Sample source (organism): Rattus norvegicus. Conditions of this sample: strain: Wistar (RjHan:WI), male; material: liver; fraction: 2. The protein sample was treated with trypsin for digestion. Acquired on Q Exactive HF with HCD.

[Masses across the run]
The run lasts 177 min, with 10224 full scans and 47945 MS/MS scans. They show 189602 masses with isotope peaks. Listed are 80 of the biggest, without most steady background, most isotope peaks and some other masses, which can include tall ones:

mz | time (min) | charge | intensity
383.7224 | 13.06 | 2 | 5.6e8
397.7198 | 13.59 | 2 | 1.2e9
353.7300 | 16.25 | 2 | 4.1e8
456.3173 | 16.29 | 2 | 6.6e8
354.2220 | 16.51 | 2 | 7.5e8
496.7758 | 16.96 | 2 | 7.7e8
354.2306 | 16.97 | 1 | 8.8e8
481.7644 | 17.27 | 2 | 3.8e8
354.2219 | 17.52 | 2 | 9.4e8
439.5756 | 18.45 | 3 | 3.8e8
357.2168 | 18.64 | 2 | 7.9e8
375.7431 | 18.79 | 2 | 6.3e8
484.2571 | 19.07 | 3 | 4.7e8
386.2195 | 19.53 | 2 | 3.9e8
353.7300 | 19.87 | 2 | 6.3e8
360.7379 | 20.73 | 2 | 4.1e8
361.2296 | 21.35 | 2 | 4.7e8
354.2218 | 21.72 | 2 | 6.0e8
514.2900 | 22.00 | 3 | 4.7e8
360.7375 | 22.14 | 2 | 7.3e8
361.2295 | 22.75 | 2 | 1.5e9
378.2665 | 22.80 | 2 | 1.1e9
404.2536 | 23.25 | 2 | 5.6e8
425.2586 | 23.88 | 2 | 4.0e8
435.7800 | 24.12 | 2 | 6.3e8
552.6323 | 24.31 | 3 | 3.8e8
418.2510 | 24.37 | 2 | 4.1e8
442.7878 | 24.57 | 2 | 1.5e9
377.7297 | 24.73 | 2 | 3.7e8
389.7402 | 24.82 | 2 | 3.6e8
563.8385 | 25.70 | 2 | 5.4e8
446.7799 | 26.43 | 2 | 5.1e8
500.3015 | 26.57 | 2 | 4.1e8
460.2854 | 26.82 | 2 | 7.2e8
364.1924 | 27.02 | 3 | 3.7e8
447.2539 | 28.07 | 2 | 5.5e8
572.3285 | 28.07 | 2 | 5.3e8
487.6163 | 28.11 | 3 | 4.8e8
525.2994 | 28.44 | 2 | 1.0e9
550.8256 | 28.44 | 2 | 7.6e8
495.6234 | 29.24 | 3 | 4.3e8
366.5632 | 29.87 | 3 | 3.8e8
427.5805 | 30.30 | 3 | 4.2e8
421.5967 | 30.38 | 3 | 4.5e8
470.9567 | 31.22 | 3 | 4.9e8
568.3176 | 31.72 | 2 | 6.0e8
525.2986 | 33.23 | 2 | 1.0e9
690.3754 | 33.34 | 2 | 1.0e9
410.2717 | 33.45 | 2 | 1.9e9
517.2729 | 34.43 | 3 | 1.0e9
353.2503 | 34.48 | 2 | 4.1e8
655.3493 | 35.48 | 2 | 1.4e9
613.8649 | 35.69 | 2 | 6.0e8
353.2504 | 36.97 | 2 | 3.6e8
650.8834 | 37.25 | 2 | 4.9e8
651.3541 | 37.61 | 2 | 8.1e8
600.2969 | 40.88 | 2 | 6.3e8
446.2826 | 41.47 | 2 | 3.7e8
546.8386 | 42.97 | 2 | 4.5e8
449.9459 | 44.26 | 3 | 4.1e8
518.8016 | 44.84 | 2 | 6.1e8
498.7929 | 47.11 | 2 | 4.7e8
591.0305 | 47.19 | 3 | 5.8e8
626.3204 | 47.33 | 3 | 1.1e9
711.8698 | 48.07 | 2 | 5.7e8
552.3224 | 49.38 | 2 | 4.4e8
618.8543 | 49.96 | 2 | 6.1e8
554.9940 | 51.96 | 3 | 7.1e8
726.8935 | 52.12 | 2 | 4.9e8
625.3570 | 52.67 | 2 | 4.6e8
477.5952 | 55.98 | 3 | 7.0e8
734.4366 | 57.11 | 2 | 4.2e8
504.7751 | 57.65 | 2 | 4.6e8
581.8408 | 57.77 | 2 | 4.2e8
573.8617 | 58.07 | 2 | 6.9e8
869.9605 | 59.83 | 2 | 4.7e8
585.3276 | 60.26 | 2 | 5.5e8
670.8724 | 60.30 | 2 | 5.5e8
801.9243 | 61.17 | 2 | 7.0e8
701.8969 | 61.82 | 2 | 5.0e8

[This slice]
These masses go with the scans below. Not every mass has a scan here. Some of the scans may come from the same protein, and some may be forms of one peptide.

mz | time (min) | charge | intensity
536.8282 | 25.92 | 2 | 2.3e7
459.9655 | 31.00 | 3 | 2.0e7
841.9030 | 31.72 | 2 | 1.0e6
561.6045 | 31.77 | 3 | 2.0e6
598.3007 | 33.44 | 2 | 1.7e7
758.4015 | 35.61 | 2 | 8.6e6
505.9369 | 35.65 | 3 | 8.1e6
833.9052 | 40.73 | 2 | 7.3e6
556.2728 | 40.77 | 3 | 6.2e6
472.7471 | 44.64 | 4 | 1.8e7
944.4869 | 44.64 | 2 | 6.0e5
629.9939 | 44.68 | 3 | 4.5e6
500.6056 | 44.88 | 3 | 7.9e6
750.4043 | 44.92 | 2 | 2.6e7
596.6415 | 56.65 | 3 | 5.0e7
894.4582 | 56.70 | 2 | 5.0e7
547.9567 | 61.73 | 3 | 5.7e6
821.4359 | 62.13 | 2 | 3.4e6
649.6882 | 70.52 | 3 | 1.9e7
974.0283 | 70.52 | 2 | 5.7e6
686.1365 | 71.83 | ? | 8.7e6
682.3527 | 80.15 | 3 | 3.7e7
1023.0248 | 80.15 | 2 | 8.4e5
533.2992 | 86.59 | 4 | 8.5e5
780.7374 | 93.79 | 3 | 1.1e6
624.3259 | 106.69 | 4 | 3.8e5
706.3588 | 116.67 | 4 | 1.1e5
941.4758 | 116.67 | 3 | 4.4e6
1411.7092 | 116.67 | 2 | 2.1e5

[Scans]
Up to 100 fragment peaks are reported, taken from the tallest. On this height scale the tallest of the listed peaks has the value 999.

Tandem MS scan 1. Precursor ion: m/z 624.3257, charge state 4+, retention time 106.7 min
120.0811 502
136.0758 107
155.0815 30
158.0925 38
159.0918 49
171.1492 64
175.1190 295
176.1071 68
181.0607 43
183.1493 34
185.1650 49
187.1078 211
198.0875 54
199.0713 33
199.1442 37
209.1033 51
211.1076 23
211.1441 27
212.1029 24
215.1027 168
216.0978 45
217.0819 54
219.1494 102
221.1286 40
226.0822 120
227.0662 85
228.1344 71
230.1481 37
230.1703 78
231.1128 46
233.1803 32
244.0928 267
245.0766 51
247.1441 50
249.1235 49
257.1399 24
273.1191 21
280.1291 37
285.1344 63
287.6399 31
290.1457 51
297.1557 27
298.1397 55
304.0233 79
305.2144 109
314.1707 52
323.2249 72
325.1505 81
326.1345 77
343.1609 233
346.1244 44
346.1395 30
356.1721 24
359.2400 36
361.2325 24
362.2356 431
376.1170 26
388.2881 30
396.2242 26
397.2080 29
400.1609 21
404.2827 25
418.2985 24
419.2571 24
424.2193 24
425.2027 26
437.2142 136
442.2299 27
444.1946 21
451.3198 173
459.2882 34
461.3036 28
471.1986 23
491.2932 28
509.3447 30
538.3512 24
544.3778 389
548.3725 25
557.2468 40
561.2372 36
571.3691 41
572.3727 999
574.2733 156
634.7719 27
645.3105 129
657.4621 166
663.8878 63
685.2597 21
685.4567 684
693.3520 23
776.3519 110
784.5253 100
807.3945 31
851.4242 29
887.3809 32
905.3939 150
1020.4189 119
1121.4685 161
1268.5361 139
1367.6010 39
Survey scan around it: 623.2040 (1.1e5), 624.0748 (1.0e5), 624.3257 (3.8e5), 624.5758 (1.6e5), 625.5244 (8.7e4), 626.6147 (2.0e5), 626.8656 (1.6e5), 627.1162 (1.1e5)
Fragment matches: 175.1190 = y1+ +R | 290.1457 = y2+ +D | 437.2142 = y3+ +F | 574.2733 = y4+ +H | 287.6399 = y4++ | 645.3105 = y5+ +A | 776.3519 = y6+ +M | 905.3939 = y7+ +E | 1020.4189 = y8+ +D | 1121.4685 = y9+ +T | 561.2372 = y9++ | 1268.5361 = y10+ +F | 634.7719 = y10++ | 1367.6010 = y11+ +V | 362.2356 = b1+ +(+304.21)-G | 459.2882 = b2+ +P | 572.3727 = b3+ +L | 685.4567 = b4+ +L | 784.5253 = b5+ +V | 158.0925 = y1-NH3+ | 273.1191 = y2-NH3+ | 557.2468 = y4-NH3+ | 887.3809 = y7-H2O+ | 444.1946 = y7-H2O++ | 544.3778 = a3+ | 657.4621 = a4+ | 171.1492 = int(VV-CO) | 183.1493 = int(PL-CO) | 187.1078 = int(DV-CO) | 199.0713 = int(TD-H2O) | 199.1442 = int(VV) | 209.1033 = int(AH) | 211.1441 = int(PL) | 215.1027 = int(DV) | 216.0978 = int(QD-CO) | 217.0819 = int(TD) | 219.1494 = int(VF-CO) | 221.1286 = int(FT-CO) | 227.0662 = int(DE-H2O) | 228.1344 = int(VQ) | 231.1128 = int(FT-H2O) | 244.0928 = int(QD) | 245.0766 = int(DE) | 247.1441 = int(VF) | 249.1235 = int(FT) | 257.1399 = int(HF-CO) | 285.1344 = int(HF) | 314.1707 = int(DVV) | 343.1609 = int(VQD) | 346.1244 = int(TDE) | 356.1721 = int(AHF) | 376.1170 = int(DEM) | 400.1609 = int(HFD) | 442.2299 = int(VQDV) | 471.1986 = int(AHFD) | 120.0811 = Imm-F | 305.2144 = intact tag
Best candidate: (+304.21)-GPLLVQDVVFTDEMAHFDR picked at isotope +1 0.99
Protein: Catalase (Cat, P04762)

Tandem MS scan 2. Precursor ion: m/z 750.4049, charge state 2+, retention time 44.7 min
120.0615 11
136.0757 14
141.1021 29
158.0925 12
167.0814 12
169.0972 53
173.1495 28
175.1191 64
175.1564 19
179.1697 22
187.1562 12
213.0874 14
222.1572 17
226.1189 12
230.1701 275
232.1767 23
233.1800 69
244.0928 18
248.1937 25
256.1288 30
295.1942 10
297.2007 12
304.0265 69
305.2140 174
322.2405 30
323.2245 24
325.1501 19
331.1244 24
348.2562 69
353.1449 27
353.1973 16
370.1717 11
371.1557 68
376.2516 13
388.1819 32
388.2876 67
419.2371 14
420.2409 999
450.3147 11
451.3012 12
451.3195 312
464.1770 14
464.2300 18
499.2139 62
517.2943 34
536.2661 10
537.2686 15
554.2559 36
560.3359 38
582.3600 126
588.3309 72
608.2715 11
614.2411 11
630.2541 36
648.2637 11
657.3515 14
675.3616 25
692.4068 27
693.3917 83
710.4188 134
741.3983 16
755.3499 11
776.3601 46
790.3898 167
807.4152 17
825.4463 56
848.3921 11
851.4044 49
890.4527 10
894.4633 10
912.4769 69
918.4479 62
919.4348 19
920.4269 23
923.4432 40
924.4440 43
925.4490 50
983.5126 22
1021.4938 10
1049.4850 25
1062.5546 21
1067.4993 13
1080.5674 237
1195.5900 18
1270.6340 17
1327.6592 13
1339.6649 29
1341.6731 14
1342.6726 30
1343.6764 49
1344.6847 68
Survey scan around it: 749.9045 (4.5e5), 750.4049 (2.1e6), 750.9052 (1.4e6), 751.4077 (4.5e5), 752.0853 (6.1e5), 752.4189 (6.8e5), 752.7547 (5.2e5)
Fragment matches: 451.3195 = y1+ +K(+304.21) | 582.3600 = y2+ +M | 710.4188 = y3+ +Q | 825.4463 = y4+ +D | 912.4769 = y5+ +S | 983.5126 = y6+ +A | 1080.5674 = y7+ +P | 420.2409 = b1+ +(+304.21)-D | 517.2943 = b2+ +P | 588.3309 = b3+ +A | 675.3616 = b4+ +S | 790.3898 = b5+ +D | 918.4479 = b6+ +Q | 1049.4850 = b7+ +M | 692.4068 = y3-H2O+ | 693.3917 = y3-NH3+ | 894.4633 = y5-H2O+ | 1062.5546 = y7-H2O+ | 657.3515 = b4-H2O+ | 560.3359 = a3+ | 890.4527 = a6+ | 1021.4938 = a7+ | 741.3983 = parent-H2O++ | 141.1021 = int(PA-CO) | 169.0972 = int(PA) | 244.0928 = int(DQ) | 256.1288 = int(PAS) | 331.1244 = int(SDQ) | 371.1557 = int(PASD) | 499.2139 = int(PASDQ) | 630.2541 = int(PASDQM) | 305.2140 = intact tag
Best candidate: (+304.21)-DPASDQMK(+304.21) 0.99
Protein: Catalase (Cat, P04762)

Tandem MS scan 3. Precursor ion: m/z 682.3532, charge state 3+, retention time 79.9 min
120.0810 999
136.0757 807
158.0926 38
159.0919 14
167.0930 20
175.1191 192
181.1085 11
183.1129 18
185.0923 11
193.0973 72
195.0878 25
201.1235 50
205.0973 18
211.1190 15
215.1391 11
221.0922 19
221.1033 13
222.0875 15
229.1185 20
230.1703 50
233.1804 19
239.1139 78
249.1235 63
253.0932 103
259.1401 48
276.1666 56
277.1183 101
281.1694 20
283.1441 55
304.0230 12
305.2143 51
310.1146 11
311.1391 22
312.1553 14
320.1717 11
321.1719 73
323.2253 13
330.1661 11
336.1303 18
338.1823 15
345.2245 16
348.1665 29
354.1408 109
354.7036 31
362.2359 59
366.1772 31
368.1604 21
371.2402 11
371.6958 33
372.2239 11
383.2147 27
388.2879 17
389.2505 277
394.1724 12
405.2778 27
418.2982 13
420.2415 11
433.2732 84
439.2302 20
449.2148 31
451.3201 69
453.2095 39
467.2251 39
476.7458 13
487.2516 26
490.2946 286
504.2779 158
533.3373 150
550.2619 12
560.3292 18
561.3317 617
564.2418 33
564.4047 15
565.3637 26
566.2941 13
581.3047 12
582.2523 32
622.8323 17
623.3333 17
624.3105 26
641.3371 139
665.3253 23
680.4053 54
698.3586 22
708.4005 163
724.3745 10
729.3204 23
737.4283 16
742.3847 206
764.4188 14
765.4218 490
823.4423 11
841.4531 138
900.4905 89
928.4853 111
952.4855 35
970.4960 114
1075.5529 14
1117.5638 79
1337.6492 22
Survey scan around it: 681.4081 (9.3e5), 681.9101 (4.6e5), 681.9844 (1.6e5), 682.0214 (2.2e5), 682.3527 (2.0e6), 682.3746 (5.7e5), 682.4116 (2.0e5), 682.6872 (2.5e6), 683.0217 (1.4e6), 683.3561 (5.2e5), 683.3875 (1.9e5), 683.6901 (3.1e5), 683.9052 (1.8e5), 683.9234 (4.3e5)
Fragment matches: 175.1191 = y1+ +R | 276.1666 = y2+ +T | 389.2505 = y3+ +I | 504.2779 = y4+ +D | 641.3371 = y5+ +H | 321.1719 = y5++ | 742.3847 = y6+ +T | 371.6958 = y6++ | 841.4531 = y7+ +V | 970.4960 = y8+ +E | 1117.5638 = y9+ +F | 1337.6492 = y11+ +GY | 362.2359 = b1+ +(+304.21)-G | 433.2732 = b2+ +A | 490.2946 = b3+ +G | 561.3317 = b4+ +A | 708.4005 = b5+ +F | 765.4218 = b6+ +G | 928.4853 = b7+ +Y | 1075.5529 = b8+ +F | 158.0926 = y1-NH3+ | 259.1401 = y2-NH3+ | 371.2402 = y3-H2O+ | 372.2239 = y3-NH3+ | 487.2516 = y4-NH3+ | 624.3105 = y5-NH3+ | 724.3745 = y6-H2O+ | 823.4423 = y7-H2O+ | 952.4855 = y8-H2O+ | 476.7458 = y8-H2O++ | 405.2778 = a2+ | 533.3373 = a4+ | 680.4053 = a5+ | 737.4283 = a6+ | 900.4905 = a7+ | 183.1129 = int(VT-H2O) | 193.0973 = int(GY-CO) | 201.1235 = int(VT) | 205.0973 = int(FG) | 211.1190 = int(TH-CO) | 215.1391 = int(IT) | 221.0922 = int(GY) | 221.1033 = int(TH-H2O) | 229.1185 = int(EV) | 239.1139 = int(TH) | 249.1235 = int(FE-CO) | 253.0932 = int(HD) | 277.1183 = int(FE) | 283.1441 = int(YF-CO) | 311.1391 = int(YF) | 312.1553 = int(EVT-H2O) | 320.1717 = int(VTH-H2O) | 330.1661 = int(EVT) | 336.1303 = int(THD-H2O) | 338.1823 = int(VTH) | 354.1408 = int(THD) | 366.1772 = int(HDI) | 368.1604 = int(FGY) | 453.2095 = int(VTHD) | 467.2251 = int(EVTH) | 120.0810 = Imm-F | 136.0757 = Imm-Y | 305.2143 = intact tag
Best candidate: (+304.21)-GAGAFGYFEVTHDITR 0.99
Protein: Catalase (Cat, P04762)

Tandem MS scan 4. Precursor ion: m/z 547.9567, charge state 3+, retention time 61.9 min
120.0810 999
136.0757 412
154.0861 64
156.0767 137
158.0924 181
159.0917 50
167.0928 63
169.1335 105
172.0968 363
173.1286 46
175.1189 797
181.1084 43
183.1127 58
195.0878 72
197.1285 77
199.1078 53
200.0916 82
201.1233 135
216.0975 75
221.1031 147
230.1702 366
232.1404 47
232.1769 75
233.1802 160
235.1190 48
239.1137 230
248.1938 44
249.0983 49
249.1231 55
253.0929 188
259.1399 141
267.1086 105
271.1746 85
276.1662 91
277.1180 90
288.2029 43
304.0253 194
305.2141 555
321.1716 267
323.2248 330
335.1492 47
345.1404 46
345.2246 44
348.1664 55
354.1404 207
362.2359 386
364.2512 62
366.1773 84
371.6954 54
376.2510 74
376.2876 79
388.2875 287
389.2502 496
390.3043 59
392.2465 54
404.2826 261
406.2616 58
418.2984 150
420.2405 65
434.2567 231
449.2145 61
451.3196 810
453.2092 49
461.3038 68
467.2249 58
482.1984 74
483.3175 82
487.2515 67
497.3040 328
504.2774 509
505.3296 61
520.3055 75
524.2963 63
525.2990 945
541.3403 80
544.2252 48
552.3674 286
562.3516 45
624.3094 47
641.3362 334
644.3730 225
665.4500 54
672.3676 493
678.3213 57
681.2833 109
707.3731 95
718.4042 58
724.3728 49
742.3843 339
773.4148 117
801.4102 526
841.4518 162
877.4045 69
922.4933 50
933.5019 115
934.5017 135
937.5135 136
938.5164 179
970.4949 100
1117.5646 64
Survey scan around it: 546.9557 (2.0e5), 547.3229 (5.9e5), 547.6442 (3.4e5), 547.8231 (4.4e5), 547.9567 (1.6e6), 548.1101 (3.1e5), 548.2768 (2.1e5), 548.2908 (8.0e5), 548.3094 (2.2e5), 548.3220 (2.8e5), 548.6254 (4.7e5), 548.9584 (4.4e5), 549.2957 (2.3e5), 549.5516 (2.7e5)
Compared with scan 3, this peptide measures about 403.19 Da lighter. The peaks in common include that scan's y4+, y5+, y5++, y6+, y6++, y7+, y8+ and y9+. Shifted by that mass: that scan's b7+ to 525.2990 (b2+ here), b8+ to 672.3676 (b3+ here).
Fragment matches: 175.1189 = y1+ +R | 276.1662 = y2+ +T | 389.2502 = y3+ +I | 504.2774 = y4+ +D | 641.3362 = y5+ +H | 321.1716 = y5++ | 742.3843 = y6+ +T | 371.6954 = y6++ | 841.4518 = y7+ +V | 970.4949 = y8+ +E | 1117.5646 = y9+ +F | 362.2359 = b1+ +(+304.21)-G | 525.2990 = b2+ +Y | 672.3676 = b3+ +F | 801.4102 = b4+ +E | 158.0924 = y1-NH3+ | 259.1399 = y2-NH3+ | 487.2515 = y4-NH3+ | 624.3094 = y5-NH3+ | 724.3728 = y6-H2O+ | 497.3040 = a2+ | 644.3730 = a3+ | 773.4148 = a4+ | 173.1286 = int(VT-CO) | 183.1127 = int(VT-H2O) | 201.1233 = int(VT) | 221.1031 = int(TH-H2O) | 239.1137 = int(TH) | 249.1231 = int(FE-CO) | 253.0929 = int(HD) | 277.1180 = int(FE) | 354.1404 = int(THD) | 366.1773 = int(HDI) | 453.2092 = int(VTHD) | 467.2249 = int(EVTH) | 120.0810 = Imm-F | 136.0757 = Imm-Y | 305.2141 = intact tag
Best candidate: (+304.21)-GYFEVTHDITR 0.99
Protein: Catalase (Cat, P04762)

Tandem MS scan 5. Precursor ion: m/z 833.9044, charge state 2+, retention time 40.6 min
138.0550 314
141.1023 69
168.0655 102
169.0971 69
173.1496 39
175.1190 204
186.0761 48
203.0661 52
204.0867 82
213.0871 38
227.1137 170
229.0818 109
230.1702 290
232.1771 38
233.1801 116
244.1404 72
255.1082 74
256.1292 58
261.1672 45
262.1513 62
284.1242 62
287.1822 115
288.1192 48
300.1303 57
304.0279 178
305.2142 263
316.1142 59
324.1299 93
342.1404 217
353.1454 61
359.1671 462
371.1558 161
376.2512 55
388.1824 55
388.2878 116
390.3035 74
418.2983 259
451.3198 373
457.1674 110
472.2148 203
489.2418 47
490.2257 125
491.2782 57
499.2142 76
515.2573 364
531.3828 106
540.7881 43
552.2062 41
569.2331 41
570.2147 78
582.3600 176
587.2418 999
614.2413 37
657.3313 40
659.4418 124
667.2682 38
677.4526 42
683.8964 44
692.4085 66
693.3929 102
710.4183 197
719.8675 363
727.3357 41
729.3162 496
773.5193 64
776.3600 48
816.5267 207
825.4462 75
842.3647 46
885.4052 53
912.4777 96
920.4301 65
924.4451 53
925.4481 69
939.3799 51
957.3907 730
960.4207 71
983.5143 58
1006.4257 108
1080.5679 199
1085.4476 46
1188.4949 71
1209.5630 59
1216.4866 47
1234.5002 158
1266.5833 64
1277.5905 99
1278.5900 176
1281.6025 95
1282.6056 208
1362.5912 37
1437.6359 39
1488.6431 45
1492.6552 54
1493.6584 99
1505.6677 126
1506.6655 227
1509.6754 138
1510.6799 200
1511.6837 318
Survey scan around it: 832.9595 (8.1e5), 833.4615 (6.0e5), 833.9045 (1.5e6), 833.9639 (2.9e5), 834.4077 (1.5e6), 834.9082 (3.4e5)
Against scan 2, the neutral mass is about 167.00 Da heavier. Recurring here: that scan's y1+, y2+, y3+, y4+, y5+, y6+ and y7+. Shifted by that mass: scan 2's b1+ to 587.2418 (b5+ here), b4+ to 842.3647 (b8+ here), b5+ to 957.3907 (b9+ here), b6+ to 1085.4476 (b10+ here), b7+ to 1216.4866 (b11+ here).
Fragment matches: 451.3198 = y1+ +K(+304.21) | 582.3600 = y2+ +M | 710.4183 = y3+ +Q | 825.4462 = y4+ +D | 912.4777 = y5+ +S | 983.5143 = y6+ +A | 1080.5679 = y7+ +P | 540.7881 = y7++ | 719.8675 = y10++ +SRD | 229.0818 = b2+ +(+42.01)-AD | 316.1142 = b3+ +S | 472.2148 = b4+ +R | 587.2418 = b5+ +D | 842.3647 = b8+ +PAS | 957.3907 = b9+ +D | 1085.4476 = b10+ +Q | 1216.4866 = b11+ +M | 692.4085 = y3-H2O+ | 693.3929 = y3-NH3+ | 569.2331 = b5-H2O+ | 570.2147 = b5-NH3+ | 667.2682 = b6-NH3+ | 939.3799 = b9-H2O+ | 288.1192 = a3+ | 1188.4949 = a11+ | 256.1292 = int(PAS) | 284.1242 = int(DPA) | 359.1671 = int(DSR) | 371.1558 = int(DPAS) | 499.2142 = int(PASDQ) | 305.2142 = intact tag
Best candidate: (+42.01)-ADSRDPASDQMK(+304.21) 0.99
Protein: Catalase (Cat, P04762)

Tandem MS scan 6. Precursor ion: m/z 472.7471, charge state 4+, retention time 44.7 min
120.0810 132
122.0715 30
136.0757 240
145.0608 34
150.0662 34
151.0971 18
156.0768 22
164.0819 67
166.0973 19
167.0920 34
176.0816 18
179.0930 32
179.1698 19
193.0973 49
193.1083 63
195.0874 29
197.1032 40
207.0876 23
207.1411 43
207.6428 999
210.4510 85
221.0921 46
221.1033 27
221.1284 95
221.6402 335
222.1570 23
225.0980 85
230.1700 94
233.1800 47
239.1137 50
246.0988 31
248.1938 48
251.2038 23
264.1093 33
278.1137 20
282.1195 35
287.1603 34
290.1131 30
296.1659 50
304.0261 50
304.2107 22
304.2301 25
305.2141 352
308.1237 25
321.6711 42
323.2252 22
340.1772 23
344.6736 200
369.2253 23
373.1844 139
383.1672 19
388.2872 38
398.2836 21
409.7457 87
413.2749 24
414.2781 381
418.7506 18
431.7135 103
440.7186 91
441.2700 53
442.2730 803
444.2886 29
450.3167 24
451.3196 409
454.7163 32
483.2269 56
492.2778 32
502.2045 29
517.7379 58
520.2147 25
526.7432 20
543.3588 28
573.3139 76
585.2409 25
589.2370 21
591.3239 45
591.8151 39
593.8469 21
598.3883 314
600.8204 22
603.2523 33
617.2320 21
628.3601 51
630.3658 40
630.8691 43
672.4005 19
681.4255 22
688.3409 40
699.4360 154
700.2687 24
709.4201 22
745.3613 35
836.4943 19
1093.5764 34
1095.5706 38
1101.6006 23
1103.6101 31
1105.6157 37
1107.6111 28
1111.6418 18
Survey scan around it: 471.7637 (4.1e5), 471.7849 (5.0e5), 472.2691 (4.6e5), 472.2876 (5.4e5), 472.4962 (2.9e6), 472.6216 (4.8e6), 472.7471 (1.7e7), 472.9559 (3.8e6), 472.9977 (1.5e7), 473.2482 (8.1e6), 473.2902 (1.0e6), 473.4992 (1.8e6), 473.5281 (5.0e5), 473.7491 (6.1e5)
Fragment matches: 451.3196 = y1+ +K(+304.21) | 598.3883 = y2+ +F | 699.4360 = y3+ +T | 836.4943 = y4+ +H | 418.7506 = y4++ | 600.8204 = y8++ | 442.2730 = b1+ +(+304.21)-H | 221.6402 = b1++ | 573.3139 = b2+ +M | 287.1603 = b2++ | 688.3409 = b3+ +N(+0.98) | 344.6736 = b3++ | 745.3613 = b4+ +G | 373.1844 = b4++ | 454.7163 = b5++ +Y | 483.2269 = b6++ +G | 526.7432 = b7++ +S | 681.4255 = y3-H2O+ | 409.7457 = y4-H2O++ | 591.8151 = y8-H2O++ | 517.7379 = b7-H2O++ | 414.2781 = a1+ | 145.0608 = int(GS) | 193.0973 = int(GY-CO) | 197.1032 = int(SH-CO) | 207.0876 = int(SH-H2O) | 221.0921 = int(GY) | 221.1033 = int(HT-H2O) | 225.0980 = int(SH) | 239.1137 = int(HT) | 264.1093 = int(GSH-H2O) | 278.1137 = int(GYG) | 282.1195 = int(GSH) | 290.1131 = int(YGS-H2O) | 308.1237 = int(YGS) | 383.1672 = int(GSHT) | 120.0810 = Imm-F | 136.0757 = Imm-Y | 305.2141 = intact tag
Best candidate: (+304.21)-HMN(+0.98)GYGSHTFK(+304.21) 0.99
Protein: Catalase (Cat, P04762)

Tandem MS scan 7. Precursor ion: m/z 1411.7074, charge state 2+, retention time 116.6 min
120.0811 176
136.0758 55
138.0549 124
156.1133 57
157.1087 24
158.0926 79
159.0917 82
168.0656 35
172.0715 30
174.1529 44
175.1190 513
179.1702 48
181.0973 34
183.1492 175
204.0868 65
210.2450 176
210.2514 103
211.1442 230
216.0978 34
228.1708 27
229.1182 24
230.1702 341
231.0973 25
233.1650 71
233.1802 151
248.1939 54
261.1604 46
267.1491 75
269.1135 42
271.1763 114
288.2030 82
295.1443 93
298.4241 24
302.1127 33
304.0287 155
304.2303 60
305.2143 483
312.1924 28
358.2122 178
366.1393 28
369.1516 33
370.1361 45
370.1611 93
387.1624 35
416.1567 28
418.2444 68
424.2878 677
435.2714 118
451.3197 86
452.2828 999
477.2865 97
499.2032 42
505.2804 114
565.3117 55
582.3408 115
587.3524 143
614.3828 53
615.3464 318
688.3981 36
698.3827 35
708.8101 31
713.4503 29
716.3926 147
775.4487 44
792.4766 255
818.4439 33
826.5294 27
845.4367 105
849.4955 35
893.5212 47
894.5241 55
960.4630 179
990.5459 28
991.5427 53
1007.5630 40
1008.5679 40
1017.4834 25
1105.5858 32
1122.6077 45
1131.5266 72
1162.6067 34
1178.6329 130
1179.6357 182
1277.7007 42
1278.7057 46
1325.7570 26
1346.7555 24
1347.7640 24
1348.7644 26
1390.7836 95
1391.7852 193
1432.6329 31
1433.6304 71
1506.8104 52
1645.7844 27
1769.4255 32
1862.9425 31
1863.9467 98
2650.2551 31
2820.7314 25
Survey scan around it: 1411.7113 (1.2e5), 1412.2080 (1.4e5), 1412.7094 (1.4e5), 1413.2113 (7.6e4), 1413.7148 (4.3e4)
Fragment matches: 175.1190 = y1+ +R | 288.2030 = y2+ +I | 435.2714 = y3+ +F | 582.3408 = y4+ +F | 792.4766 = y6+ +PI | 893.5212 = y7+ +T | 1007.5630 = y8+ +N | 1178.6329 = y10+ +GN | 1277.7007 = y11+ +V | 1390.7836 = y12+ +L | 1862.9425 = y16+ | 452.2828 = b1+ +(+304.21)-F | 615.3464 = b2+ +Y | 716.3926 = b3+ +T | 845.4367 = b4+ +E | 960.4630 = b5+ +D | 1017.4834 = b6+ +G | 1131.5266 = b7+ +N | 1432.6329 = b9+ +WD | 157.1087 = y1-H2O+ | 158.0926 = y1-NH3+ | 271.1763 = y2-NH3+ | 418.2444 = y3-NH3+ | 565.3117 = y4-NH3+ | 775.4487 = y6-NH3+ | 990.5459 = y8-NH3+ | 698.3827 = b3-H2O+ | 424.2878 = a1+ | 587.3524 = a2+ | 688.3981 = a3+ | 172.0715 = int(GN) | 183.1492 = int(PI-CO) | 211.1442 = int(PI) | 216.0978 = int(NT) | 229.1182 = int(DL) | 231.0973 = int(TE) | 233.1650 = int(IF-CO) | 261.1604 = int(IF) | 267.1491 = int(FF-CO) | 295.1443 = int(FF) | 302.1127 = int(WD) | 312.1924 = int(TPI) | 358.2122 = int(PIF) | 387.1624 = int(GNNT) | 416.1567 = int(NWD) | 505.2804 = int(PIFF) | 120.0811 = Imm-F | 136.0758 = Imm-Y | 159.0917 = Imm-W | 305.2143 = intact tag | 1008.5679 = y8+ isotope | 1179.6357 = y10+ isotope | 1278.7057 = y11+ isotope
Best candidate: (+304.21)-FYTEDGNWDLVGNNTPIFFIR 0.99
Protein: Catalase (Cat, P04762)

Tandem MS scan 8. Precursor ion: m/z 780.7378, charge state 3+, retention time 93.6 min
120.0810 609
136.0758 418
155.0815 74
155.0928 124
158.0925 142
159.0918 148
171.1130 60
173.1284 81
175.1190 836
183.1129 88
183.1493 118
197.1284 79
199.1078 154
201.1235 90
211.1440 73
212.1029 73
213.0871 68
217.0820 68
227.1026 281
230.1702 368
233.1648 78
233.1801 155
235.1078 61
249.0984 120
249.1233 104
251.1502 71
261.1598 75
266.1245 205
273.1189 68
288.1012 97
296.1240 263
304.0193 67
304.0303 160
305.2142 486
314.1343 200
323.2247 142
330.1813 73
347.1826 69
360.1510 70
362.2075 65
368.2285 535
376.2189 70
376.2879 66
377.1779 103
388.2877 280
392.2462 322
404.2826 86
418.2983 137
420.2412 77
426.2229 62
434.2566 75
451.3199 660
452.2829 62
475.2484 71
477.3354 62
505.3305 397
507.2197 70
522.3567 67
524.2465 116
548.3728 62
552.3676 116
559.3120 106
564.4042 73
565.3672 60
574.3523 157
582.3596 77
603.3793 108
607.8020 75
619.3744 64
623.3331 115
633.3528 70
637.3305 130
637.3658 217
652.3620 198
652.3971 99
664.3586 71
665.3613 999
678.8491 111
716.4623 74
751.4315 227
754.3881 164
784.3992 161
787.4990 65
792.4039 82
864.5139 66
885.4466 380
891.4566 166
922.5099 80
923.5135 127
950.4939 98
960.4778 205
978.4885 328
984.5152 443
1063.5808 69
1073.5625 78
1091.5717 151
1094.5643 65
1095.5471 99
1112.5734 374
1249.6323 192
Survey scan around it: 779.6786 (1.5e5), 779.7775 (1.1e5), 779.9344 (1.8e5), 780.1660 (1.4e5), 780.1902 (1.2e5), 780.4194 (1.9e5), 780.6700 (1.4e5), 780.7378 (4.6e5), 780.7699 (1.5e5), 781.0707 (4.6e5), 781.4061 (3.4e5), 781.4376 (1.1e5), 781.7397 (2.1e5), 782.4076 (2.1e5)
Fragment matches: 175.1190 = y1+ +R | 377.1779 = y3+ +SD | 524.2465 = y4+ +F | 637.3305 = y5+ +L | 784.3992 = y6+ +F | 885.4466 = y7+ +T | 984.5152 = y8+ +V | 1112.5734 = y9+ +Q | 1249.6323 = y10+ +H | 392.2462 = b1+ +(+304.21)-S | 505.3305 = b2+ +L | 665.3613 = b3+ +C(+57.02) | 891.4566 = b5+ +PE | 978.4885 = b6+ +S | 1091.5717 = b7+ +L | 678.8491 = b9++ +HQ | 158.0925 = y1-NH3+ | 273.1189 = y2-NH3+ | 360.1510 = y3-NH3+ | 507.2197 = y4-NH3+ | 1094.5643 = y9-H2O+ | 1095.5471 = y9-NH3+ | 960.4778 = b6-H2O+ | 1073.5625 = b7-H2O+ | 477.3354 = a2+ | 637.3658 = a3+ | 950.4939 = a6+ | 1063.5808 = a7+ | 173.1284 = int(SL-CO) | 183.1129 = int(SL-H2O) | 199.1078 = int(PE-CO) | 201.1235 = int(SL) | 217.0820 = int(ES) | 227.1026 = int(PE) | 233.1648 = int(FL-CO) | 235.1078 = int(FS) | 249.1233 = int(TF) | 251.1502 = int(LH) | 261.1598 = int(FL) | 266.1245 = int(HQ) | 296.1240 = int(PES-H2O) | 314.1343 = int(PES) | 362.2075 = int(TFL) | 120.0810 = Imm-F | 305.2142 = intact tag
Best candidate: (+304.21)-SLC(+57.02)PESLHQVTFLFSDR 0.99
Protein: Catalase (Cat, P04762)

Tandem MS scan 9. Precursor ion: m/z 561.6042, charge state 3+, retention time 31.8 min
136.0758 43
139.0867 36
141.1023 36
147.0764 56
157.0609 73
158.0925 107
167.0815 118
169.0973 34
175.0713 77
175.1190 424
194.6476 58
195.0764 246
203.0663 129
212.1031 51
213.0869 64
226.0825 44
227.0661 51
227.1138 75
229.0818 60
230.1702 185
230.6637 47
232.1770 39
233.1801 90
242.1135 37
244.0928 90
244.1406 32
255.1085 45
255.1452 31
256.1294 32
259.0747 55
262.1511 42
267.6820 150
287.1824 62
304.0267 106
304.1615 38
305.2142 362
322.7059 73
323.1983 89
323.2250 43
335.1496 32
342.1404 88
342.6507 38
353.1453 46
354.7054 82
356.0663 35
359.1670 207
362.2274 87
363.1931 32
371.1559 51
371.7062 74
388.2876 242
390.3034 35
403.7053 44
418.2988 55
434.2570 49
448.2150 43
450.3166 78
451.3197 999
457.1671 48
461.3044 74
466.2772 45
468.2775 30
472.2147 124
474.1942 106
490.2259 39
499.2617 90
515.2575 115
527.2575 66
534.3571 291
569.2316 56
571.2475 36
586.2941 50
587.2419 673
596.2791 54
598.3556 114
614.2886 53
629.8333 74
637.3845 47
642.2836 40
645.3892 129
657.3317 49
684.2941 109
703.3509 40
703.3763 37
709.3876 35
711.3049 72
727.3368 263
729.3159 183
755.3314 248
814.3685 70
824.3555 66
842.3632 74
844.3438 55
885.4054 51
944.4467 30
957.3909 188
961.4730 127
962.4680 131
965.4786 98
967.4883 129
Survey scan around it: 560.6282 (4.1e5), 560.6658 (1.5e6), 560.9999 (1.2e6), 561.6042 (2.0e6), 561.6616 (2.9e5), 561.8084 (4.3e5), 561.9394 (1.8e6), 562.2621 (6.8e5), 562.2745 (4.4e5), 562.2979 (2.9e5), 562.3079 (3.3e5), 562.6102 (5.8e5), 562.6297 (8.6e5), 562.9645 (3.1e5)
Compared with scan 5, this peptide measures about 16.00 Da heavier. The peaks in common include that scan's b2+, b4+, b5+, b8+, b9+ and y1+. Moved by the same mass: scan 5's y2+ to 598.3556.
Fragment matches: 451.3197 = y1+ +K(+304.21) | 598.3556 = y2+ +M(+15.99) | 229.0818 = b2+ +(+42.01)-AD | 472.2147 = b4+ +SR | 587.2419 = b5+ +D | 684.2941 = b6+ +P | 342.6507 = b6++ | 755.3314 = b7+ +A | 842.3632 = b8+ +S | 957.3909 = b9+ +D | 534.3571 = y2-CH4SO+ | 709.3876 = y3-NH3+ | 569.2316 = b5-H2O+ | 824.3555 = b8-H2O+ | 727.3368 = a7+ | 814.3685 = a8+ | 256.1294 = int(PAS) | 359.1670 = int(DSR) | 371.1559 = int(DPAS) | 474.1942 = int(DSRD) | 305.2142 = intact tag
Best candidate: (+42.01)-ADSRDPASDQM(+15.99)K(+304.21) 0.99
Protein: Catalase (Cat, P04762)

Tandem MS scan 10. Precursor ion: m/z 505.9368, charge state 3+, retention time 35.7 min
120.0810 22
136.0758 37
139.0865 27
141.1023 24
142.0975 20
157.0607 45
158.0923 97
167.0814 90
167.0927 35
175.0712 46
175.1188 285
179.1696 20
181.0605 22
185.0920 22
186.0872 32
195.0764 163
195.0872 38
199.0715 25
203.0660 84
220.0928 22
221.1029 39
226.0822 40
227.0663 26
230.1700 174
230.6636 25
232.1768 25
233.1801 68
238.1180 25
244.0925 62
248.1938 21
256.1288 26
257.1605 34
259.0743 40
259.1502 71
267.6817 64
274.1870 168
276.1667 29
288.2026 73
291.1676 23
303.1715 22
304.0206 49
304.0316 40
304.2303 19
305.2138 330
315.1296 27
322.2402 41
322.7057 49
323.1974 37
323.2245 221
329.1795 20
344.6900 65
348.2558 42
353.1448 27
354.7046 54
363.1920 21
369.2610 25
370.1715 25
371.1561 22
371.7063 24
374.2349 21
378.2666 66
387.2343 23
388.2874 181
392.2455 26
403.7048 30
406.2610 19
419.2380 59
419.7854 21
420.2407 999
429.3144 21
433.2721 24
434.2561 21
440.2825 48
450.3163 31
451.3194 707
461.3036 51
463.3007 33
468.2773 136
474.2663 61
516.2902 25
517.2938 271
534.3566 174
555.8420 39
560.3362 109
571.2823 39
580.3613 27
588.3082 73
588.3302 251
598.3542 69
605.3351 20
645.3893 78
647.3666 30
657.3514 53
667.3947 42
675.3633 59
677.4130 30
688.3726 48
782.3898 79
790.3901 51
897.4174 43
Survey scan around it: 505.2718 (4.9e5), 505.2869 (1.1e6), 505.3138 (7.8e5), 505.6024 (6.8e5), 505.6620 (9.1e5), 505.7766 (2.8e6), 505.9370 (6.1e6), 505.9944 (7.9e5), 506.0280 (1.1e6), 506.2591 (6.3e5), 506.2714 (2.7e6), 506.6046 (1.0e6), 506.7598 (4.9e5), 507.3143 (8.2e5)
Against scan 2, this peptide measures about 15.99 Da heavier. The peaks in common include that scan's b1+, b2+, b3+, b4+, b5+ and y1+. Shifted by that mass: that scan's y2+ to 598.3542.
Fragment matches: 451.3194 = y1+ +K(+304.21) | 598.3542 = y2+ +M(+15.99) | 420.2407 = b1+ +(+304.21)-D | 517.2938 = b2+ +P | 588.3302 = b3+ +A | 675.3633 = b4+ +S | 790.3901 = b5+ +D | 534.3566 = y2-CH4SO+ | 291.1676 = y2-NH3++ | 657.3514 = b4-H2O+ | 392.2455 = a1+ | 560.3362 = a3+ | 647.3666 = a4+ | 238.1180 = int(PAS-H2O) | 256.1288 = int(PAS) | 371.1561 = int(PASD) | 305.2138 = intact tag
Best candidate: (+304.21)-DPASDQM(+15.99)K(+304.21) 0.99
Protein: Catalase (Cat, P04762)

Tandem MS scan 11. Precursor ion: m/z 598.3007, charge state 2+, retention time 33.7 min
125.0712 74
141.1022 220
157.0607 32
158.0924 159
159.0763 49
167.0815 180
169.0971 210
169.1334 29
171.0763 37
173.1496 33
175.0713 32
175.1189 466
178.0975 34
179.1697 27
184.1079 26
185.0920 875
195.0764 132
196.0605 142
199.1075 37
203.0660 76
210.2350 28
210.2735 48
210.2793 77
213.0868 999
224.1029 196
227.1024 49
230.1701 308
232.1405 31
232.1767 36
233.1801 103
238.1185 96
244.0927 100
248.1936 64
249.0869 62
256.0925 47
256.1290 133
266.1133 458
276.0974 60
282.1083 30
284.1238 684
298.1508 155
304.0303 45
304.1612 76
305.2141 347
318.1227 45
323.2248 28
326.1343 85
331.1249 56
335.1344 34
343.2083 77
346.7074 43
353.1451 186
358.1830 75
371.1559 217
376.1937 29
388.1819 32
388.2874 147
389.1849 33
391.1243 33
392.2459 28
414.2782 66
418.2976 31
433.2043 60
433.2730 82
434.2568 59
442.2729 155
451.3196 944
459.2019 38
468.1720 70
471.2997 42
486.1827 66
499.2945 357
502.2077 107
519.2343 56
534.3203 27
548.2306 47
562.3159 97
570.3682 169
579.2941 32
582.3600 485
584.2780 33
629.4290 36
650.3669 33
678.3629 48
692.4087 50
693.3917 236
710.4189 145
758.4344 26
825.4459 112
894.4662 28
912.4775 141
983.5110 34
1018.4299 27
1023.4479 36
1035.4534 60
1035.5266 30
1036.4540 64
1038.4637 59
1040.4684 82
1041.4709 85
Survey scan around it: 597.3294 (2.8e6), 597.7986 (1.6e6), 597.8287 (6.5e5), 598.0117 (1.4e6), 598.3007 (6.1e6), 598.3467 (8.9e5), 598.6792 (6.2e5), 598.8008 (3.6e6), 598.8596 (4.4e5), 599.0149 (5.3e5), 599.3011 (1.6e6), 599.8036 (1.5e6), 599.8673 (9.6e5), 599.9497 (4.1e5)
Relative to scan 2, the neutral mass is about 304.21 Da lighter. The peaks in common include that scan's y1+, y2+, y3+, y4+, y5+ and y6+. Shifted by that mass: scan 2's b2+ to 213.0868, b3+ to 284.1238, b4+ to 371.1559, b5+ to 486.1827.
Fragment matches: 451.3196 = y1+ +K(+304.21) | 582.3600 = y2+ +M | 710.4189 = y3+ +Q | 825.4459 = y4+ +D | 912.4775 = y5+ +S | 983.5110 = y6+ +A | 213.0868 = b2+ +DP | 284.1238 = b3+ +A | 371.1559 = b4+ +S | 486.1827 = b5+ +D | 692.4087 = y3-H2O+ | 693.3917 = y3-NH3+ | 894.4662 = y5-H2O+ | 195.0764 = b2-H2O+ | 266.1133 = b3-H2O+ | 353.1451 = b4-H2O+ | 468.1720 = b5-H2O+ | 185.0920 = a2+ | 256.1290 = a3+ | 141.1022 = int(PA-CO) | 159.0763 = int(AS) | 169.0971 = int(PA) | 175.0713 = int(SD-CO) | 203.0660 = int(SD) | 244.0927 = int(DQ) | 331.1249 = int(SDQ) | 305.2141 = intact tag
Best candidate: DPASDQMK(+304.21) 0.99
Protein: Catalase (Cat, P04762)

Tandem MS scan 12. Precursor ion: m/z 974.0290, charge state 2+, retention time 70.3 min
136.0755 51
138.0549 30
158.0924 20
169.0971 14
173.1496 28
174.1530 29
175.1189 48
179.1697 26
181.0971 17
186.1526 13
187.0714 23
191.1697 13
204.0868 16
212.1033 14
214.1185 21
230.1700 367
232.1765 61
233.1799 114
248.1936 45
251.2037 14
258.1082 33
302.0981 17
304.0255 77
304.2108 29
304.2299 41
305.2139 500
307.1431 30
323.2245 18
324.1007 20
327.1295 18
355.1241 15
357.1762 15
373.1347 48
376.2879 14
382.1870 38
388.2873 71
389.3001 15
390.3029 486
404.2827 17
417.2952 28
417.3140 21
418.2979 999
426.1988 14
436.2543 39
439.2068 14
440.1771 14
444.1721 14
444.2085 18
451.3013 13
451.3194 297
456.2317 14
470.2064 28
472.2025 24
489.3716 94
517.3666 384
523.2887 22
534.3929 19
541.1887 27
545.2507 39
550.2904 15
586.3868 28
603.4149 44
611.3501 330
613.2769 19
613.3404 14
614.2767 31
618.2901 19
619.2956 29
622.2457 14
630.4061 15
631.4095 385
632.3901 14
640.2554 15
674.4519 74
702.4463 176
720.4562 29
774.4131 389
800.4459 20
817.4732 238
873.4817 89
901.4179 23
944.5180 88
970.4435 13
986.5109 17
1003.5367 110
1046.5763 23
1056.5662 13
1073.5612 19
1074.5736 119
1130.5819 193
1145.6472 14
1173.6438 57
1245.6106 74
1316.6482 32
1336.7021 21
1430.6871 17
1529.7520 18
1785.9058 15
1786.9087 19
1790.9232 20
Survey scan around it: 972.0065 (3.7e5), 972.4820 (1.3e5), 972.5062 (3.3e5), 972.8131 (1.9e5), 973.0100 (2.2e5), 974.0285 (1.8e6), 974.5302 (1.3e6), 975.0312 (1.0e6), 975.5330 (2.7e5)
Fragment matches: 451.3194 = y1+ +K(+304.21) | 611.3501 = y2+ +C(+57.02) | 774.4131 = y3+ +Y | 873.4817 = y4+ +V | 944.5180 = y5+ +A | 1073.5612 = y6+ +E | 1130.5819 = y7+ +G | 1245.6106 = y8+ +N(+0.98) | 1316.6482 = y9+ +A | 1430.6871 = y10+ +N | 1529.7520 = y11+ +V | 418.2979 = b1+ +(+304.21)-L | 517.3666 = b2+ +V | 631.4095 = b3+ +N | 702.4463 = b4+ +A | 817.4732 = b5+ +N(+0.98) | 1003.5367 = b7+ +GE | 1074.5736 = b8+ +A | 1173.6438 = b9+ +V | 1336.7021 = b10+ +Y | 800.4459 = b5-NH3+ | 986.5109 = b7-NH3+ | 1056.5662 = b8-H2O+ | 390.3029 = a1+ | 489.3716 = a2+ | 603.4149 = a3+ | 674.4519 = a4+ | 1046.5763 = a8+ | 1145.6472 = a9+ | 187.0714 = int(AN(+0.98)) | 214.1185 = int(VN) | 258.1082 = int(GEA) | 302.0981 = int(N(+0.98)GE) | 324.1007 = int(YC(+57.02)) | 357.1762 = int(GEAV) | 373.1347 = int(AN(+0.98)GE) | 136.0755 = Imm-Y | 305.2139 = intact tag
Best candidate: (+304.21)-LVNAN(+0.98)GEAVYC(+57.02)K(+304.21) 0.99
Protein: Catalase (Cat, P04762)

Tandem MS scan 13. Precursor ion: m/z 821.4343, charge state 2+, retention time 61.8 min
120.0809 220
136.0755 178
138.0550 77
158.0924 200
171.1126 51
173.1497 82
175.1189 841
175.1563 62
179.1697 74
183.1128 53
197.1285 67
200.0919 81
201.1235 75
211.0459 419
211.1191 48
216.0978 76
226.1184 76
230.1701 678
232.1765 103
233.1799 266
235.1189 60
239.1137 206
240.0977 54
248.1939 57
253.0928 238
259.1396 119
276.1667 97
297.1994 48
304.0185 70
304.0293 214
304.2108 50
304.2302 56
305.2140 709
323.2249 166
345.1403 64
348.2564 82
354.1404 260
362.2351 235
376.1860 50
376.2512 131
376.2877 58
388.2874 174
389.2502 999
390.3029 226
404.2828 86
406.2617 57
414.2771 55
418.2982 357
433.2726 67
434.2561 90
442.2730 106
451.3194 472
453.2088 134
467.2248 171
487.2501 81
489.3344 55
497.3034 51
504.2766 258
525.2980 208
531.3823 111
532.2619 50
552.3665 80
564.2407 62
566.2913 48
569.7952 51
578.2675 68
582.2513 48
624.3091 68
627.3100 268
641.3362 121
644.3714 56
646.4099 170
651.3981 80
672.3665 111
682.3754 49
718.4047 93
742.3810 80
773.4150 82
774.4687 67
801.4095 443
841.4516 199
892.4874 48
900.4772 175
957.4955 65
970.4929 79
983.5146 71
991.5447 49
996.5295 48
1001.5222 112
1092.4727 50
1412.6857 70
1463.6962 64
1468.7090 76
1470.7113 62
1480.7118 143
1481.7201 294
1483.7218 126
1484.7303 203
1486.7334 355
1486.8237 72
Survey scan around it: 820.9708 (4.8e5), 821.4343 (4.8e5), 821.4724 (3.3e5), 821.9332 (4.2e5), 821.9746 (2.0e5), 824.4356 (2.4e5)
Same neutral mass as scan 4, in a different charge state and at about the same time. Recurring here: that scan's y1+, y2+, y3+, y4+, y5+, y6+, y7+ and y8+.
Fragment matches: 175.1189 = y1+ +R | 276.1667 = y2+ +T | 389.2502 = y3+ +I | 504.2766 = y4+ +D | 641.3362 = y5+ +H | 742.3810 = y6+ +T | 841.4516 = y7+ +V | 970.4929 = y8+ +E | 362.2351 = b1+ +(+304.21)-G | 525.2980 = b2+ +Y | 672.3665 = b3+ +F | 801.4095 = b4+ +E | 900.4772 = b5+ +V | 1001.5222 = b6+ +T | 569.7952 = b7++ +H | 627.3100 = b8++ +D | 158.0924 = y1-NH3+ | 259.1396 = y2-NH3+ | 487.2501 = y4-NH3+ | 624.3091 = y5-NH3+ | 983.5146 = b6-H2O+ | 497.3034 = a2+ | 644.3714 = a3+ | 773.4150 = a4+ | 354.1404 = int(THD) | 376.1860 = int(FEV) | 453.2088 = int(VTHD) | 467.2248 = int(EVTH) | 120.0809 = Imm-F | 136.0755 = Imm-Y | 305.2140 = intact tag
Best candidate: (+304.21)-GYFEVTHDITR 0.99
Protein: Catalase (Cat, P04762)

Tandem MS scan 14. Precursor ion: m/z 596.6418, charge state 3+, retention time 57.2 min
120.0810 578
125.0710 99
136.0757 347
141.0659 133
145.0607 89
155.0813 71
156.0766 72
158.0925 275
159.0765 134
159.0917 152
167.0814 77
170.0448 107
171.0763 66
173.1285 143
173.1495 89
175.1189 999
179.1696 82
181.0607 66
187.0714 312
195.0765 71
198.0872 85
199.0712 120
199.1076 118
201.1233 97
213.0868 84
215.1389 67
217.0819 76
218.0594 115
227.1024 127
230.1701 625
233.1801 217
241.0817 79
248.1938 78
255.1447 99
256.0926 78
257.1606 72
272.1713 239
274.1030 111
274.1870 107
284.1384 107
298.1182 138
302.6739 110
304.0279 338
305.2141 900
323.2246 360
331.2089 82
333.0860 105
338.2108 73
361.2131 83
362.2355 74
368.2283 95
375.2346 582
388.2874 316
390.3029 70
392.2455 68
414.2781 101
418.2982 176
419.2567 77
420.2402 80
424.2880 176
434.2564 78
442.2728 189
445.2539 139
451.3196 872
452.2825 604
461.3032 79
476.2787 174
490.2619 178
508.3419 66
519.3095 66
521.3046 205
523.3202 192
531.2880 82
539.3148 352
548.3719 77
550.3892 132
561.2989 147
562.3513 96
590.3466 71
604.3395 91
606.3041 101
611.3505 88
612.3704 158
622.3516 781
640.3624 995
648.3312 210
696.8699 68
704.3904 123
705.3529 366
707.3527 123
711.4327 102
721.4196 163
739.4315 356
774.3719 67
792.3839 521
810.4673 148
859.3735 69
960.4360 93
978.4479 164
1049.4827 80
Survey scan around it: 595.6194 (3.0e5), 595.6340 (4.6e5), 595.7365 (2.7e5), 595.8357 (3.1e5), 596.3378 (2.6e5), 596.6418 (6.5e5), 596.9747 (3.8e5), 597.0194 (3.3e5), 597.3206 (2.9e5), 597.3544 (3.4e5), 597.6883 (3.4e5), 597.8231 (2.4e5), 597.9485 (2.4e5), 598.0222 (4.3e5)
Fragment matches: 175.1189 = y1+ +R | 274.1870 = y2+ +V | 375.2346 = y3+ +T | 490.2619 = y4+ +D | 561.2989 = y5+ +A | 648.3312 = y6+ +S | 705.3529 = y7+ +G | 792.3839 = y8+ +S | 978.4479 = y10+ +GE | 1049.4827 = y11+ +A | 452.2825 = b1+ +(+304.21)-F | 539.3148 = b2+ +S | 640.3624 = b3+ +T | 739.4315 = b4+ +V | 810.4673 = b5+ +A | 158.0925 = y1-NH3+ | 257.1606 = y2-NH3+ | 774.3719 = y8-H2O+ | 960.4360 = y10-H2O+ | 521.3046 = b2-H2O+ | 622.3516 = b3-H2O+ | 721.4196 = b4-H2O+ | 424.2880 = a1+ | 612.3704 = a3+ | 711.4327 = a4+ | 141.0659 = int(SA-H2O) | 145.0607 = int(SG) | 159.0765 = int(SA) | 173.1285 = int(TV-CO) | 187.0714 = int(GE) | 199.0712 = int(ES-H2O) | 201.1233 = int(TV) | 217.0819 = int(ES) | 256.0926 = int(GES-H2O) | 274.1030 = int(GES) | 120.0810 = Imm-F | 305.2141 = intact tag
Best candidate: (+304.21)-FSTVAGESGSADTVR 0.99
Protein: Catalase (Cat, P04762)

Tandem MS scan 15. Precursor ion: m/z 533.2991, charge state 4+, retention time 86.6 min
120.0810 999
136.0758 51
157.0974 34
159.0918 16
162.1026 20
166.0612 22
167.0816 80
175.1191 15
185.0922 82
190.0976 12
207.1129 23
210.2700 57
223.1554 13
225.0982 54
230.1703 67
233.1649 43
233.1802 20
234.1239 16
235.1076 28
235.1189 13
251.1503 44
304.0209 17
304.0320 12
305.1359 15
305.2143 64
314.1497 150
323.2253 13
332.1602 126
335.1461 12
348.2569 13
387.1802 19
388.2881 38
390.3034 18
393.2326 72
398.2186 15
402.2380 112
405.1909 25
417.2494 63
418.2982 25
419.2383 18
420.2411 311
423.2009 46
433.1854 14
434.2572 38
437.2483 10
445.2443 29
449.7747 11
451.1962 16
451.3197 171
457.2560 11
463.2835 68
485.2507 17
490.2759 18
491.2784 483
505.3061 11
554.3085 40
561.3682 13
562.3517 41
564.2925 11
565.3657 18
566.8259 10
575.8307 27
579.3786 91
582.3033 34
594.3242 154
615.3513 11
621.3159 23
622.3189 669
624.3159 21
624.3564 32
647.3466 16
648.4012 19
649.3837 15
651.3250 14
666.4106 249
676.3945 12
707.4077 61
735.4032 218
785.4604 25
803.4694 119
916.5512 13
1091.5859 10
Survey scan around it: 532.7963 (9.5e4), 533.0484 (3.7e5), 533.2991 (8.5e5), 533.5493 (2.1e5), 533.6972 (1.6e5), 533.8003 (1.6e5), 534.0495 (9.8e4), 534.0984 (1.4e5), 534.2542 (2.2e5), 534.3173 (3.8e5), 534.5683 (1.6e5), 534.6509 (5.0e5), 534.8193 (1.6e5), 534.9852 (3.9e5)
Fragment matches: 451.3197 = y1+ +K(+304.21) | 579.3786 = y2+ +Q | 666.4106 = y3+ +S | 803.4694 = y4+ +H | 402.2380 = y4++ | 916.5512 = y5+ +I | 575.8307 = y7++ +SF | 624.3564 = y8++ +P | 420.2411 = b1+ +(+304.21)-D | 491.2784 = b2+ +A | 622.3189 = b3+ +M | 735.4032 = b4+ +L | 561.3682 = y2-H2O+ | 562.3517 = y2-NH3+ | 648.4012 = y3-H2O+ | 649.3837 = y3-NH3+ | 785.4604 = y4-H2O+ | 393.2326 = y4-H2O++ | 449.7747 = y5-H2O++ | 566.8259 = y7-H2O++ | 615.3513 = y8-H2O++ | 463.2835 = a2+ | 594.3242 = a3+ | 707.4077 = a4+ | 157.0974 = int(PS-CO) | 167.0816 = int(PS-H2O) | 185.0922 = int(PS) | 207.1129 = int(SF-CO) | 223.1554 = int(IH-CO) | 225.0982 = int(HS) | 235.1076 = int(SF) | 251.1503 = int(IH) | 314.1497 = int(FPS-H2O) | 332.1602 = int(FPS) | 398.2186 = int(FIH) | 445.2443 = int(LFPS) | 485.2507 = int(SFIH) | 582.3033 = int(PSFIH) | 120.0810 = Imm-F | 305.2143 = intact tag
Best candidate: (+304.21)-DAMLFPSFIHSQK(+304.21) picked at isotope +1 0.99
Protein: Catalase (Cat, P04762)

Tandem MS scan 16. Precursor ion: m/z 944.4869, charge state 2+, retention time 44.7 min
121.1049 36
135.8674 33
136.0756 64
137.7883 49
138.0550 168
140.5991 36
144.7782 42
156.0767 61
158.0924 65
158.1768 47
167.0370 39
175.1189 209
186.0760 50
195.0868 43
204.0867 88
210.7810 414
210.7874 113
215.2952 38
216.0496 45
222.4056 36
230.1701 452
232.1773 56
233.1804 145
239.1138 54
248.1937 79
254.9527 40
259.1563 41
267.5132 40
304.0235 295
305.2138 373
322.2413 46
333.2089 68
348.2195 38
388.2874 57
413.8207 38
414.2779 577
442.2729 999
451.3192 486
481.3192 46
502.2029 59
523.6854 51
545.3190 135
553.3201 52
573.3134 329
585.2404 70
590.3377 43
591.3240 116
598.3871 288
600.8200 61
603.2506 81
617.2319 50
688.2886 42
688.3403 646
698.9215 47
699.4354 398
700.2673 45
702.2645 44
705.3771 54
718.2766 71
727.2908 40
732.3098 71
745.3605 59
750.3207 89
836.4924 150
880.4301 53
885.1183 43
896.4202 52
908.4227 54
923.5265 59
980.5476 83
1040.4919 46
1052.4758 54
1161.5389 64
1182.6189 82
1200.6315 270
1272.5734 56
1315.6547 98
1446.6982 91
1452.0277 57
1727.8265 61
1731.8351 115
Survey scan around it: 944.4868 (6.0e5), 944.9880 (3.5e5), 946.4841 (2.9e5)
The same neutral mass as scan 6, in a different charge state and at about the same time. Shared peaks include scan 6's b2+, b3+, b4+, y1+, y2+, y3+, y4+ and y8++.
Fragment matches: 451.3192 = y1+ +K(+304.21) | 598.3871 = y2+ +F | 699.4354 = y3+ +T | 836.4924 = y4+ +H | 923.5265 = y5+ +S | 980.5476 = y6+ +G | 1200.6315 = y8+ +GY | 600.8200 = y8++ | 1315.6547 = y9+ +N(+0.98) | 1446.6982 = y10+ +M | 442.2729 = b1+ +(+304.21)-H | 573.3134 = b2+ +M | 688.3403 = b3+ +N(+0.98) | 745.3605 = b4+ +G | 908.4227 = b5+ +Y | 1052.4758 = b7+ +GS | 1182.6189 = y8-H2O+ | 1272.5734 = b9-H2O+ | 414.2779 = a1+ | 545.3190 = a2+ | 880.4301 = a5+ | 239.1138 = int(HT) | 136.0756 = Imm-Y | 305.2138 = intact tag
Best candidate: (+304.21)-HMN(+0.98)GYGSHTFK(+304.21) 0.99
Protein: Catalase (Cat, P04762)

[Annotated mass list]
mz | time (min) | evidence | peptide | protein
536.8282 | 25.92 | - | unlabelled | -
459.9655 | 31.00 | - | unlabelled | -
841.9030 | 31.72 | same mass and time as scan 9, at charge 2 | (+42.01)-ADSRDPASDQM(+15.99)K(+304.21) | Cat
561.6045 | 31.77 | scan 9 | (+42.01)-ADSRDPASDQM(+15.99)K(+304.21) | Cat
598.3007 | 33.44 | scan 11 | DPASDQMK(+304.21) | Cat
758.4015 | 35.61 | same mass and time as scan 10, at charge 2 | (+304.21)-DPASDQM(+15.99)K(+304.21) | Cat
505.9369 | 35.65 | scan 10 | (+304.21)-DPASDQM(+15.99)K(+304.21) | Cat
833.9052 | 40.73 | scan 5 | (+42.01)-ADSRDPASDQMK(+304.21) | Cat
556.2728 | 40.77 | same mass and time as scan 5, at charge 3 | (+42.01)-ADSRDPASDQMK(+304.21) | Cat
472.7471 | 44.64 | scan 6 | (+304.21)-HMN(+0.98)GYGSHTFK(+304.21) | Cat
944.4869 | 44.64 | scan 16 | (+304.21)-HMN(+0.98)GYGSHTFK(+304.21) | Cat
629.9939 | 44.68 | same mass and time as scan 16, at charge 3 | (+304.21)-HMN(+0.98)GYGSHTFK(+304.21) | Cat
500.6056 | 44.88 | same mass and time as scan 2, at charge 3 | (+304.21)-DPASDQMK(+304.21) | Cat
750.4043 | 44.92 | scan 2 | (+304.21)-DPASDQMK(+304.21) | Cat
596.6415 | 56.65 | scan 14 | (+304.21)-FSTVAGESGSADTVR | Cat
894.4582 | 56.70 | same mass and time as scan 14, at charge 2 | (+304.21)-FSTVAGESGSADTVR | Cat
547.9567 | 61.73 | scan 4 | (+304.21)-GYFEVTHDITR | Cat
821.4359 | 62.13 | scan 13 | (+304.21)-GYFEVTHDITR | Cat
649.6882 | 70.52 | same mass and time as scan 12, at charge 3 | (+304.21)-LVNAN(+0.98)GEAVYC(+57.02)K(+304.21) | Cat
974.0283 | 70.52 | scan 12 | (+304.21)-LVNAN(+0.98)GEAVYC(+57.02)K(+304.21) | Cat
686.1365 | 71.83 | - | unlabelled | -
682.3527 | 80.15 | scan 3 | (+304.21)-GAGAFGYFEVTHDITR | Cat
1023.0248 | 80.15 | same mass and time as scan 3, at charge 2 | (+304.21)-GAGAFGYFEVTHDITR | Cat
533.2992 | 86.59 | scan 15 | (+304.21)-DAMLFPSFIHSQK(+304.21) picked at isotope +1 | Cat
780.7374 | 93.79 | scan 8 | (+304.21)-SLC(+57.02)PESLHQVTFLFSDR | Cat
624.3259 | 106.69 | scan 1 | (+304.21)-GPLLVQDVVFTDEMAHFDR picked at isotope +1 | Cat
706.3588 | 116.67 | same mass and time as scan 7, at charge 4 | (+304.21)-FYTEDGNWDLVGNNTPIFFIR | Cat
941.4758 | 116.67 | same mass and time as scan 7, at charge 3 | (+304.21)-FYTEDGNWDLVGNNTPIFFIR | Cat
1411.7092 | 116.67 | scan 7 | (+304.21)-FYTEDGNWDLVGNNTPIFFIR | Cat

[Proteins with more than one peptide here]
- Scans 1, 2, 3, 4, 5, 6, 7, 8, 9, 10, 11, 12, 13, 14, 15 and 16: 11 peptides of Catalase (Cat, P04762). These scans cover residues 2-13, 48-66, 78-93, 113-127, 136-169, 187-203 and 211-233 of its 527 residues.